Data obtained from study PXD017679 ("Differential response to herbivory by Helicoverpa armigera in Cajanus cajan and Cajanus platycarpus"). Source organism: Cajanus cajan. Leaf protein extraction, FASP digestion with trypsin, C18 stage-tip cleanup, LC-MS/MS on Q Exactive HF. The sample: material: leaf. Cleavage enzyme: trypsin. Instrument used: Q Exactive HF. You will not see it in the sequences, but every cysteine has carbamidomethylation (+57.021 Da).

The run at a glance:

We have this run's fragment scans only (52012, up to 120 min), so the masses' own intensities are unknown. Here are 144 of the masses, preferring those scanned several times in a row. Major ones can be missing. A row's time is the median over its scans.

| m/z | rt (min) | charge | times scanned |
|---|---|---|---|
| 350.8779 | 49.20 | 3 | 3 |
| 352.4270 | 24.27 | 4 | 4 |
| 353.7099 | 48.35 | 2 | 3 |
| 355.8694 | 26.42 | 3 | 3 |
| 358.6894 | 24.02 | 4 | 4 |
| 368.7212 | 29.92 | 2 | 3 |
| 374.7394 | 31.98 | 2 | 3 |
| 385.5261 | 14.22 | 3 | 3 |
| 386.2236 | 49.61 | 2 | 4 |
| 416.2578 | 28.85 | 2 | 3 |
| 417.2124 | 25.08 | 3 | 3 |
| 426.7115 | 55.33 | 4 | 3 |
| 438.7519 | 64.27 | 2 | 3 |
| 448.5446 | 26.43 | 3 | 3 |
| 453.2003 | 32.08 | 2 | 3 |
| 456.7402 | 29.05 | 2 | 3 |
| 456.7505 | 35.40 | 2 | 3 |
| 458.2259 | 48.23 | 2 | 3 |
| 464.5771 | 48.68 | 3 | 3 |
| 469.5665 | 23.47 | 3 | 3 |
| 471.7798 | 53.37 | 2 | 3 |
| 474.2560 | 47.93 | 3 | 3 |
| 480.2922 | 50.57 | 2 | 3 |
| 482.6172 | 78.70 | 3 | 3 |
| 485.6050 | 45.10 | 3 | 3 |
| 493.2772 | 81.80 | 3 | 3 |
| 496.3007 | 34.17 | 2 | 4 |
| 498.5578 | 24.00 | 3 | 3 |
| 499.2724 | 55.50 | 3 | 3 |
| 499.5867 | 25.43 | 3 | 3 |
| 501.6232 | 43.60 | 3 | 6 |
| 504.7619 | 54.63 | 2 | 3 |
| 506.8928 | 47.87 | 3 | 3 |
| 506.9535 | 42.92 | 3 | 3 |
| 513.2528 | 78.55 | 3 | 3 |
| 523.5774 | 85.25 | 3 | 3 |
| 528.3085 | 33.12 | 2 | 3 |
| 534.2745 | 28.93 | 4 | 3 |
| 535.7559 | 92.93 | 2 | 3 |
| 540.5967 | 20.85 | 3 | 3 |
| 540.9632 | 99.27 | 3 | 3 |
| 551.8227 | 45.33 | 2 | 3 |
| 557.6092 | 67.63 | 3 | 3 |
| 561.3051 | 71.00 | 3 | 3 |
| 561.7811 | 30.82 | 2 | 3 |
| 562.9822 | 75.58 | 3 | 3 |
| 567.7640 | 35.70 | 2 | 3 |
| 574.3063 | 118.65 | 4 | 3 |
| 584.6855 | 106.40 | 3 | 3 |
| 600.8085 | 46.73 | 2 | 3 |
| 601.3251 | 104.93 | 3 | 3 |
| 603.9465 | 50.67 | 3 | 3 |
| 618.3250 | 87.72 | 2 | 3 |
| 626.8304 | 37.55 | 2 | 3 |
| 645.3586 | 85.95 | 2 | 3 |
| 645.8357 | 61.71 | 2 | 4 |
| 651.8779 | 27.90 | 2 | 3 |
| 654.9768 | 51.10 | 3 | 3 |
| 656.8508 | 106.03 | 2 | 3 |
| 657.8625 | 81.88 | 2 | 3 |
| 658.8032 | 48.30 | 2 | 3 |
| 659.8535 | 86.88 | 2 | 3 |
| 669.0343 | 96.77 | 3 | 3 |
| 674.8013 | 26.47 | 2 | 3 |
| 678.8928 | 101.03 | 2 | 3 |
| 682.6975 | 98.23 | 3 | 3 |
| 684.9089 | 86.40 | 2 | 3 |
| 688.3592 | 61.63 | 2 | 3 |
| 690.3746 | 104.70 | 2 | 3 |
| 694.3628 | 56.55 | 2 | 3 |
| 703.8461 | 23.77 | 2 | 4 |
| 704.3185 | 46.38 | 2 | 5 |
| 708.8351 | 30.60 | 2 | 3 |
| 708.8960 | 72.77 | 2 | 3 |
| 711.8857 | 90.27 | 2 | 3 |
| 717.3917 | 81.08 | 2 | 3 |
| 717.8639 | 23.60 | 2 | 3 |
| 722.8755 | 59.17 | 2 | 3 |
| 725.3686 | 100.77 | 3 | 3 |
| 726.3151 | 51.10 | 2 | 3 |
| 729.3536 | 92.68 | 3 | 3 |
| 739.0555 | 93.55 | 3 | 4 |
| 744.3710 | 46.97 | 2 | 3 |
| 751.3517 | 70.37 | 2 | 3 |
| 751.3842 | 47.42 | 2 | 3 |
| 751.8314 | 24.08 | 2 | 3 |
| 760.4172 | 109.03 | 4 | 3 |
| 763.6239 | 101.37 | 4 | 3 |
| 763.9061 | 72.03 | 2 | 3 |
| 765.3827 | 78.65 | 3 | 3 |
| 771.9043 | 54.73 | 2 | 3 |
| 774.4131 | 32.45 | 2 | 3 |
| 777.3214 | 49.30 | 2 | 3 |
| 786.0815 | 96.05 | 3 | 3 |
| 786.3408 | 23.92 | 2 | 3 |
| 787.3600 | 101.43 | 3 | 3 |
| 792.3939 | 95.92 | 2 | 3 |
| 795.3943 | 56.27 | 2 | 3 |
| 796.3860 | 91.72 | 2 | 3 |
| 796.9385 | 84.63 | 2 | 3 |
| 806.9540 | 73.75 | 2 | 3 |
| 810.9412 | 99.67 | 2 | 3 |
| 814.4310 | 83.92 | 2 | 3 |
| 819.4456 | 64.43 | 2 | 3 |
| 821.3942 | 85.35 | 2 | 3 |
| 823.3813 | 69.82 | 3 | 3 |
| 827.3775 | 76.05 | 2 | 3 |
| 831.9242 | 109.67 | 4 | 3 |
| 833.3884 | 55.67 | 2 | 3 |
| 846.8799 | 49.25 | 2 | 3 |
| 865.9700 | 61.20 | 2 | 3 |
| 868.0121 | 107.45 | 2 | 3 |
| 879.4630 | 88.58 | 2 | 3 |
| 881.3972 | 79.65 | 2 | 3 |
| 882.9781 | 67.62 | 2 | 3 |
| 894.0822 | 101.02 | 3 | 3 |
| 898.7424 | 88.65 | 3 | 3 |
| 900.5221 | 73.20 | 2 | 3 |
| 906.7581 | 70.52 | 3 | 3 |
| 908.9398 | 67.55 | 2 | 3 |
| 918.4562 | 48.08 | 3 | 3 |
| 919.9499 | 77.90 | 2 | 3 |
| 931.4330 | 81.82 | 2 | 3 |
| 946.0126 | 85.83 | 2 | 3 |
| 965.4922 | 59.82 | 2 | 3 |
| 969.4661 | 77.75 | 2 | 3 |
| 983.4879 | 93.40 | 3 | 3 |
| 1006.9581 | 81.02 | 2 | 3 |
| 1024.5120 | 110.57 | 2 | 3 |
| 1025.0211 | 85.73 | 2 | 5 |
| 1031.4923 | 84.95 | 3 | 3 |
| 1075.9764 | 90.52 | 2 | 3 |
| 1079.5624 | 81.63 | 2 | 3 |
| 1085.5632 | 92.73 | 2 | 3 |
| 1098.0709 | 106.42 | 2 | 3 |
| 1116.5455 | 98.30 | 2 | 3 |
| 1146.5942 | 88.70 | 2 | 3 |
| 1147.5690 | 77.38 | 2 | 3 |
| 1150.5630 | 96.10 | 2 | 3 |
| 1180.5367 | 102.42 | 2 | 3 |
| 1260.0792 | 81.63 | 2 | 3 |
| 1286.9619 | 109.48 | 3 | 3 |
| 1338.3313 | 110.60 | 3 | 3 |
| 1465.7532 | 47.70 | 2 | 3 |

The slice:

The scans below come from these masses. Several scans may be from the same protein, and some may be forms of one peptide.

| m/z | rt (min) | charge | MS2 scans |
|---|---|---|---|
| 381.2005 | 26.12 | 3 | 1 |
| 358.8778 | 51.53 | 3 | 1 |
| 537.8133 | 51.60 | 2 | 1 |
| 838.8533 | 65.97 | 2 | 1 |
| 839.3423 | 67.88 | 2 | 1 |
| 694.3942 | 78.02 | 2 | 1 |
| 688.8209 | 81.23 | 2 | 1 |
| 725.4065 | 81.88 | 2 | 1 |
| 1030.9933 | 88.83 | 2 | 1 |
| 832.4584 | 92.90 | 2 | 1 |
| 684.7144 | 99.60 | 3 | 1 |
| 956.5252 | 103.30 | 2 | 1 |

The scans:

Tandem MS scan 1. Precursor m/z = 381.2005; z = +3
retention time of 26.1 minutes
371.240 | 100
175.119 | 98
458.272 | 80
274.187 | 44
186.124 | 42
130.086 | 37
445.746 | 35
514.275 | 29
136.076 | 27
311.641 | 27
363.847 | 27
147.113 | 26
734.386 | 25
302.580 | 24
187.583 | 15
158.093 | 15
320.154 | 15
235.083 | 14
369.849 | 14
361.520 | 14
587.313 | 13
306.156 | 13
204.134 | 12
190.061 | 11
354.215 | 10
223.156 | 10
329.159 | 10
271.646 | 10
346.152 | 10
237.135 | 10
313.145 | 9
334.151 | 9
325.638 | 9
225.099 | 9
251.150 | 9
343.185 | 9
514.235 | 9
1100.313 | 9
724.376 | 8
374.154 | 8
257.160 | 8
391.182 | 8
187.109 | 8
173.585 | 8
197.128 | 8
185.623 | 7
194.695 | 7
Fragment assignments:
y1-NH3 158.093
y1 175.119
y3(2+) 186.124
PV internal 197.128
b2-NH3 235.083
y2-NH3 257.160
y2 274.187
b5-NH3(2+) 334.151
y8(3+) 343.185
y3-NH3 354.215
y3 371.240
b3-NH3 391.182
y7(2+) 445.746
y4 458.272
y8(2+) 514.275
y5 587.313
y6 734.386
Likeliest peptide: NHRFESPVR
Reliability: 99%
Other candidates: none found
Source protein: Long-chain-fatty-acid--CoA ligase 3 (KK1_032762, A0A151RSX1)

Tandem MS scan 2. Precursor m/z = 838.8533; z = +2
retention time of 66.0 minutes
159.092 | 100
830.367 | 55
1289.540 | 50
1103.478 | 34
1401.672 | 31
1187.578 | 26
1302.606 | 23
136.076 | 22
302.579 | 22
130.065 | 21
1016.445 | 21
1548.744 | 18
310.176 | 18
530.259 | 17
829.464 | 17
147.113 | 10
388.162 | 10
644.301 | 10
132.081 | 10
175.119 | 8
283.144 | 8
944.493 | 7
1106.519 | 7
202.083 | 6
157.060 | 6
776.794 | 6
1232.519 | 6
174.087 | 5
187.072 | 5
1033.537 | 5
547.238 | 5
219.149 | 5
Fragment assignments:
immonium Y 136.076
y1 147.113
immonium W 159.092
a2 174.087
GE internal 187.072
b2 202.083
y2 310.176
b3 388.162
y4 530.259
y5 644.301
y7 830.367
y8 1016.445
y9 1103.478
y10 1232.519
y11 1289.540
Likeliest peptide: NSWGESWGENGYYK
Reliability: 99%
Other candidates: none found
Source protein: Cysteine proteinase RD19a (KK1_033661, A0A151RQM7)
Likely co-fragmented peptide: KFVDNEDLQVQWR [z=2] - y1 175.119, y6 829.464, y7 944.493, y9 1187.578, y10 1302.606, y11 1401.672, y12 1548.744

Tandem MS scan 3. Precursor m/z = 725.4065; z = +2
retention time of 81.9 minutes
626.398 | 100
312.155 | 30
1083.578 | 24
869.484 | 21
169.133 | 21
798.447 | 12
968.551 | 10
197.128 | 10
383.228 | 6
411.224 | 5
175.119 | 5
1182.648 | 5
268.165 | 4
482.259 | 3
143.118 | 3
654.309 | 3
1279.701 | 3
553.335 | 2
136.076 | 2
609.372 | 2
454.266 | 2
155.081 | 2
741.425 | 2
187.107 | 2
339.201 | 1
Fragment assignments:
a2 143.118
PG internal 155.081
PV-CO internal 169.133
y1 175.119
PV internal 197.128
b3 268.165
PVD internal 312.155
PGLA internal 339.201
PVDV internal 411.224
a5 454.266
b5 482.259
y6-NH3 609.372
y6 626.398
y7 741.425
y8 798.447
y9 869.484
y10 968.551
y11 1083.578
y12 1182.648
y13 1279.701
Likeliest peptide: GLPVDVAGDPGLALR
Reliability: 99%
Other candidates: none found
Source protein: Long-chain-fatty-acid--CoA ligase 3 (KK1_032762, A0A151RSX1)

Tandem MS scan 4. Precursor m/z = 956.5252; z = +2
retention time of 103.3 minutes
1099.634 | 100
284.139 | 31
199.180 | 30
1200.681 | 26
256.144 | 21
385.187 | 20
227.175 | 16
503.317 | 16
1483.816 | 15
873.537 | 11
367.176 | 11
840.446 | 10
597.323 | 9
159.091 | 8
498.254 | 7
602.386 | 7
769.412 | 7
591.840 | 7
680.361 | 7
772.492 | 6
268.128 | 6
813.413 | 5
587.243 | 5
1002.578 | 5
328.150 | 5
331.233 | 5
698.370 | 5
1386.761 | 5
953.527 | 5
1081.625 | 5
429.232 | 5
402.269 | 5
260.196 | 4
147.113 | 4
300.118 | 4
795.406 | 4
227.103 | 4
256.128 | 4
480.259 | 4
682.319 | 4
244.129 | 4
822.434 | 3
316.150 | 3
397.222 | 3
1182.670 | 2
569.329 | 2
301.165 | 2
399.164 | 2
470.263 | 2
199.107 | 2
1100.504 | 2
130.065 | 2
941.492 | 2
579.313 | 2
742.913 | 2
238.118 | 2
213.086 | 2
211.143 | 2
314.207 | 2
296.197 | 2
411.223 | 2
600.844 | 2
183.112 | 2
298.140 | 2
Fragment assignments:
y1 147.113
immonium W 159.091
TP internal 199.107
a2 199.180
DP internal 213.086
PE internal 227.103
b2 227.175
TAA internal 244.129
PW-CO internal 256.144
y2 260.196
PW internal 284.139
b3-H2O 296.197
LSD-H2O internal 298.140
SDP internal 300.118
b3 314.207
LSD internal 316.150
TPE internal 328.150
y3 331.233
PWT-H2O internal 367.176
PWT internal 385.187
DPW internal 399.164
y4 402.269
b4-H2O 411.223
b4 429.232
PETGL internal 498.254
y5 503.317
y12-H2O(2+) 591.840
PETGLV internal 597.323
y12(2+) 600.844
y6 602.386
y8 772.492
b7-H2O 795.406
b7 813.413
y9 873.537
y10 1002.578
y11-H2O 1081.625
y11 1099.634
y12-H2O 1182.670
y12 1200.681
y13 1386.761
y14 1483.816
Likeliest peptide: LLSDPWTPETGLVTAALK
Reliability: 99%
Other candidates: none found
Source protein: Long-chain-fatty-acid--CoA ligase 3 (KK1_032762, A0A151RSX1)

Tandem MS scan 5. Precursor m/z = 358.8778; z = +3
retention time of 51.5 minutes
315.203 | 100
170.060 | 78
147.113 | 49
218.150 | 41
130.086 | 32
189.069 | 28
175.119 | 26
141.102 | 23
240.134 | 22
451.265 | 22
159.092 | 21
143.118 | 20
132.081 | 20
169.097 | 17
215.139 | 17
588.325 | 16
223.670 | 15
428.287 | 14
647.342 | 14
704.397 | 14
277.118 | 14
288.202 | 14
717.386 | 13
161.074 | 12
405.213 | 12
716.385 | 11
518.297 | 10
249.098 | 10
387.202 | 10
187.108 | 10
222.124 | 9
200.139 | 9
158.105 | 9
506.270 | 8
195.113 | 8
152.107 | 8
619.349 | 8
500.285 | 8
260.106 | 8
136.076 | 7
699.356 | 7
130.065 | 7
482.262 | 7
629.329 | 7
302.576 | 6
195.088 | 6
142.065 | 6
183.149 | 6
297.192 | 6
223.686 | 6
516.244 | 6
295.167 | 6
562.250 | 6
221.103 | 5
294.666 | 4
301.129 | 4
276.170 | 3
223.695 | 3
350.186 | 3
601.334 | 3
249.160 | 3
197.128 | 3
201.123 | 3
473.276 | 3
Fragment assignments:
y1-NH3 130.086
y1 147.113
y3(2+) 158.105
y2-H2O 200.139
y2-NH3 201.123
a2 215.139
y2 218.150
y3-H2O 297.192
y3 315.203
EKF-H2O internal 387.202
EKF internal 405.213
y4 428.287
b4-H2O 500.285
b4 518.297
a5 619.349
b5-H2O 629.329
b5 647.342
y6 704.397
Likeliest peptide: LEKFEIPAK
Reliability: 99%
Other candidates: none found
Source protein: Long-chain-fatty-acid--CoA ligase 3 (KK1_032762, A0A151RSX1)

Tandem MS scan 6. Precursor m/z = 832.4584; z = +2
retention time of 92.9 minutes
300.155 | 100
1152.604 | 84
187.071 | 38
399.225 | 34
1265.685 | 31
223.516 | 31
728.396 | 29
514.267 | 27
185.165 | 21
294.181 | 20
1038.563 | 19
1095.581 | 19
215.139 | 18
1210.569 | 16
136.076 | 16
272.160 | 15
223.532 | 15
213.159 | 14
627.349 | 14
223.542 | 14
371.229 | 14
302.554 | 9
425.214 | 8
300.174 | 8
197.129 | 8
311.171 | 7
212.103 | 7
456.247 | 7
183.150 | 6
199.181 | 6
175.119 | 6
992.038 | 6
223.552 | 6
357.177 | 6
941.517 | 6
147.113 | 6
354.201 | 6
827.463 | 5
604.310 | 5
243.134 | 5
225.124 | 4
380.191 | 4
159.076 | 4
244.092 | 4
Fragment assignments:
immonium Y 136.076
y1 147.113
a2 159.076
IV-CO internal 185.165
b2 187.071
TL-H2O internal 197.129
PN internal 212.103
IV internal 213.159
TL internal 215.139
EI-H2O internal 225.124
EI internal 243.134
a3 272.160
y2 294.181
b3 300.155
PNV internal 311.171
a4 371.229
b4 399.225
y4 514.267
y5 627.349
y6 728.396
y7 827.463
y8 941.517
y9 1038.563
y10 1095.581
y11 1152.604
y12 1265.685
Likeliest peptide: GEIVIGGPNVTLGYFK
Reliability: 99%
Other candidates: none found
Source protein: Long-chain-fatty-acid--CoA ligase 3 (KK1_032762, A0A151RSX1)

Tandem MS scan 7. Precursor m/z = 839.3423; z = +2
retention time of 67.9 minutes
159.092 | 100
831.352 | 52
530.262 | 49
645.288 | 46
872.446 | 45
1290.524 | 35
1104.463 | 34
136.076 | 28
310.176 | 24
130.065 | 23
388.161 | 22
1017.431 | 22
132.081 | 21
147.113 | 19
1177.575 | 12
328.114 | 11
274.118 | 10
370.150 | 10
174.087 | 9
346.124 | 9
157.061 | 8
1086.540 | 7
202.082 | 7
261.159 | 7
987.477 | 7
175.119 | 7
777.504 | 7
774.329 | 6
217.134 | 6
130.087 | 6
Relative to scan 2, the neutral mass is about 0.98 Da heavier. Recurring here: scan 2's b2, b3, y1, y2 and y4. Moved by the same mass: that scan's y5 to 645.288, y7 to 831.352, y8 to 1017.431, y9 to 1104.463, y11 to 1290.524.
Fragment assignments:
y1-NH3 130.087
immonium Y 136.076
y1 147.113
immonium W 159.092
a2 174.087
b2 202.082
SW internal 274.118
y2 310.176
b3-H2O 370.150
b3 388.161
y4 530.262
y5 645.288
y6 774.329
y7 831.352
y8 1017.431
y9 1104.463
y11 1290.524
Likeliest peptide: NSWGESWGEN[Deamidated]GYYK
Reliability: 99%
Other candidates: none found
Source protein: Cysteine proteinase RD19a (KK1_033661, A0A151RQM7)

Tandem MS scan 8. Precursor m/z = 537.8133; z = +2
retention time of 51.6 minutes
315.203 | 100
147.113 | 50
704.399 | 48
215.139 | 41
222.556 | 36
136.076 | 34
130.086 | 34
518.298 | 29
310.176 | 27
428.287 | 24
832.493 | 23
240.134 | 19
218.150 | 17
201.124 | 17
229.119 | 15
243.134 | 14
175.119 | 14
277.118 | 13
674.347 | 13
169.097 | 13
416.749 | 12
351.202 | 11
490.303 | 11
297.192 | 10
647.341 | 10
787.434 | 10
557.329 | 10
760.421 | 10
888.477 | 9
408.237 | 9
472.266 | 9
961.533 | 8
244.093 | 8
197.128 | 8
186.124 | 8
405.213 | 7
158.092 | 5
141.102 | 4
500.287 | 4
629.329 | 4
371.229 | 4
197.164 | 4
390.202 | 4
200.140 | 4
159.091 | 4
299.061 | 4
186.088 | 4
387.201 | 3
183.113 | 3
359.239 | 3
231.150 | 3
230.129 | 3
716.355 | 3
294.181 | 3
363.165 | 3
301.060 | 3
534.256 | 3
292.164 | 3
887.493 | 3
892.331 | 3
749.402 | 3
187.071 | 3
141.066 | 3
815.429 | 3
Same neutral mass as scan 5, at another charge and at about the same time. The peaks in common include scan 5's b4, b5, y1, y2, y3, y4 and y6.
Fragment assignments:
y1-NH3 130.086
PA-CO internal 141.102
y1 147.113
PA internal 169.097
y2-H2O 200.140
y2-NH3 201.124
a2 215.139
y2 218.150
b2 243.134
FE internal 277.118
y3-H2O 297.192
y3 315.203
b3 371.229
EKF-H2O internal 387.201
FEI internal 390.202
EKF internal 405.213
y7-NH3(2+) 408.237
y7(2+) 416.749
y4 428.287
y8-H2O(2+) 472.266
a4 490.303
b4-H2O 500.287
b4 518.298
EKFE internal 534.256
y5 557.329
b5-H2O 629.329
b5 647.341
y6 704.399
b6 760.421
y7 832.493
y8 961.533
Likeliest peptide: LEKFEIPAK
Reliability: 99%
Other candidates: none found
Source protein: Long-chain-fatty-acid--CoA ligase 3 (KK1_032762, A0A151RSX1)

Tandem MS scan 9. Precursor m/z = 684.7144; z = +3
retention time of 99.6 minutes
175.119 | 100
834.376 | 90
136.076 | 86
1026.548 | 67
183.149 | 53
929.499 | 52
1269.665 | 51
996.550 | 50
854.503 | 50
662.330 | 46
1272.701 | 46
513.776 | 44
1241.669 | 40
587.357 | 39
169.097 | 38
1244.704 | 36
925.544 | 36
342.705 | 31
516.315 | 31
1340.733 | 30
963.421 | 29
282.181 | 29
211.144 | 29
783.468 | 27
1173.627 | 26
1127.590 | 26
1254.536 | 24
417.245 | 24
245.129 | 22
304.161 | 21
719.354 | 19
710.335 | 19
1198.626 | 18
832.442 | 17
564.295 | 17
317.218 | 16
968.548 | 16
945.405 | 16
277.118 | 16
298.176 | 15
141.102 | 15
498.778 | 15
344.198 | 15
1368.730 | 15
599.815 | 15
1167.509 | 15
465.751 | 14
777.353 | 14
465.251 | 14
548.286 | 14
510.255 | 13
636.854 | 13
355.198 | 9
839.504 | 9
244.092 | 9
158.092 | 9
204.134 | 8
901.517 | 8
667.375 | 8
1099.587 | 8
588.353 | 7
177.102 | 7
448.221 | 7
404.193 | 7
Fragment assignments:
y1-NH3 158.092
y1 175.119
b3 244.092
PAI internal 282.181
y6(2+) 342.705
b10(2+) 498.778
y4 516.315
b11(2+) 564.295
y5 587.357
b12(2+) 599.815
y6-NH3 667.375
y7 783.468
y8 854.503
y9 925.544
a10 968.548
b10 996.550
a11 1099.587
b11 1127.590
b12 1198.626
a13 1241.669
b13 1269.665
a14 1340.733
b14 1368.730
Likeliest peptide: GDATALRPTLMAAVPAILDR
Reliability: 90%
Other candidates: none found
Source protein: Long-chain-fatty-acid--CoA ligase 3 (KK1_032762, A0A151RSX1)

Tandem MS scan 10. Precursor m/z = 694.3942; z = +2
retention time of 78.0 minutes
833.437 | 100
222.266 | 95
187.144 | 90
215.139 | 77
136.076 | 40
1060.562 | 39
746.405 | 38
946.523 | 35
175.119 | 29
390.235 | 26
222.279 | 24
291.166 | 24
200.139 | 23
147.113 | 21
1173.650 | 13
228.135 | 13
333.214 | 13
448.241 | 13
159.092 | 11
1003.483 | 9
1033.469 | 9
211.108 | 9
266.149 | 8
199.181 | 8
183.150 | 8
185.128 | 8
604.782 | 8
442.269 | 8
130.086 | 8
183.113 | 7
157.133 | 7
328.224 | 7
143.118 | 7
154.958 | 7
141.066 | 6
Fragment assignments:
y1-NH3 130.086
y1 147.113
a2 187.144
LN-CO internal 200.139
b2 215.139
LN internal 228.135
b3 328.224
y3 333.214
b4 442.269
y4 448.241
y7 746.405
y8 833.437
y9 946.523
y10 1060.562
y11 1173.650
Likeliest peptide: TLLNISGQLDSVK
Reliability: 99%
Other candidates: none found
Source protein: Long-chain-fatty-acid--CoA ligase 3 (KK1_032762, A0A151RSX1)

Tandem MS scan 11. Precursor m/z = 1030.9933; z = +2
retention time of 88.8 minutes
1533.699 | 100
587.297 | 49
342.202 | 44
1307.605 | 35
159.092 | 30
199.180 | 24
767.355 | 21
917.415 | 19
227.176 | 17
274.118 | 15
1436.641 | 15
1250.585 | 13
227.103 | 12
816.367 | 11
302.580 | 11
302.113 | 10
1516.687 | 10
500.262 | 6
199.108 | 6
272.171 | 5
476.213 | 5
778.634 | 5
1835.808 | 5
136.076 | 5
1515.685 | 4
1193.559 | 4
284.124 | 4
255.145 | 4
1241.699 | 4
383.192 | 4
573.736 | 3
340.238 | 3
Fragment assignments:
immonium Y 136.076
immonium W 159.092
PE-CO internal 199.108
a2 199.180
PE internal 227.103
b2 227.176
y2-NH3 255.145
y2 272.171
DW-CO internal 274.118
PEG internal 284.124
DW internal 302.113
b3 342.202
y4 500.262
y5 587.297
y14(2+) 767.355
y7 816.367
y8 917.415
y10 1193.559
y11 1250.585
y12 1307.605
y13 1436.641
y14-H2O 1515.685
y14 1533.699
Likeliest peptide: LIDWPEGGYLTNDSPMPR
Reliability: 99%
Other candidates: none found
Source protein: Long-chain-fatty-acid--CoA ligase 3 (KK1_032762, A0A151RSX1)

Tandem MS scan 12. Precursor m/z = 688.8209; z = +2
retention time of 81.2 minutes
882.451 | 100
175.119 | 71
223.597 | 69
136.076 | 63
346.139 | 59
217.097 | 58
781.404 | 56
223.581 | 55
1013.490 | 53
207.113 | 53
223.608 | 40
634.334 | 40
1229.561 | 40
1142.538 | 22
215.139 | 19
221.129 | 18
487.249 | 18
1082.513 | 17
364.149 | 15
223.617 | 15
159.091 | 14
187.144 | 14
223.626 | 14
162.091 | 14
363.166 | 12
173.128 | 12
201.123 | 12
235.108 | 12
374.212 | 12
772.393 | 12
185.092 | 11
Fragment assignments:
y1 175.119
TI-CO internal 187.144
a2 207.113
TI internal 215.139
b2-H2O 217.097
b2 235.108
b3-H2O 346.139
TFN internal 363.166
b3 364.149
y5 634.334
y6 781.404
y7 882.451
y8 1013.490
y9 1142.538
y10 1229.561
Likeliest peptide: FSEMTFNTIMR
Reliability: 99%
Other candidates: none found
Source protein: Isoflavone 2'-hydroxylase (KK1_048538, A0A151UGI2)

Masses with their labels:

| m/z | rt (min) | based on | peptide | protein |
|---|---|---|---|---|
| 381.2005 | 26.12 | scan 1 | NHRFESPVR | Long-chain-fatty-acid--CoA ligase 3 (A0A151RSX1) |
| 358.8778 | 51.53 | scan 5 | LEKFEIPAK | Long-chain-fatty-acid--CoA ligase 3 (A0A151RSX1) |
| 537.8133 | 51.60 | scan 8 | LEKFEIPAK | Long-chain-fatty-acid--CoA ligase 3 (A0A151RSX1) |
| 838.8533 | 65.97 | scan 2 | NSWGESWGENGYYK | Cysteine proteinase RD19a (A0A151RQM7) |
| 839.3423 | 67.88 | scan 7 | NSWGESWGEN[Deamidated]GYYK | Cysteine proteinase RD19a (A0A151RQM7) |
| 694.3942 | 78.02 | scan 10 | TLLNISGQLDSVK | Long-chain-fatty-acid--CoA ligase 3 (A0A151RSX1) |
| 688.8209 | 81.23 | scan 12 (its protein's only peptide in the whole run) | FSEMTFNTIMR | Isoflavone 2'-hydroxylase (A0A151UGI2) (rests on one peptide) |
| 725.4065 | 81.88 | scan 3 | GLPVDVAGDPGLALR | Long-chain-fatty-acid--CoA ligase 3 (A0A151RSX1) |
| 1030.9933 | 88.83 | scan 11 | LIDWPEGGYLTNDSPMPR | Long-chain-fatty-acid--CoA ligase 3 (A0A151RSX1) |
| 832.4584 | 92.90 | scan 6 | GEIVIGGPNVTLGYFK | Long-chain-fatty-acid--CoA ligase 3 (A0A151RSX1) |
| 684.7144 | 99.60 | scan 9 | GDATALRPTLMAAVPAILDR | Long-chain-fatty-acid--CoA ligase 3 (A0A151RSX1) |
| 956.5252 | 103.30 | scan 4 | LLSDPWTPETGLVTAALK | Long-chain-fatty-acid--CoA ligase 3 (A0A151RSX1) |

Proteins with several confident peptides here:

- Scans 1, 3, 4, 5, 6, 8, 9, 10 and 11: 8 peptides of Long-chain-fatty-acid--CoA ligase 3 (KK1_032762, A0A151RSX1). These scans cover residues 29-52, 188-200, 336-355, 480-513, 644-652 and 655-672 of its 692 residues.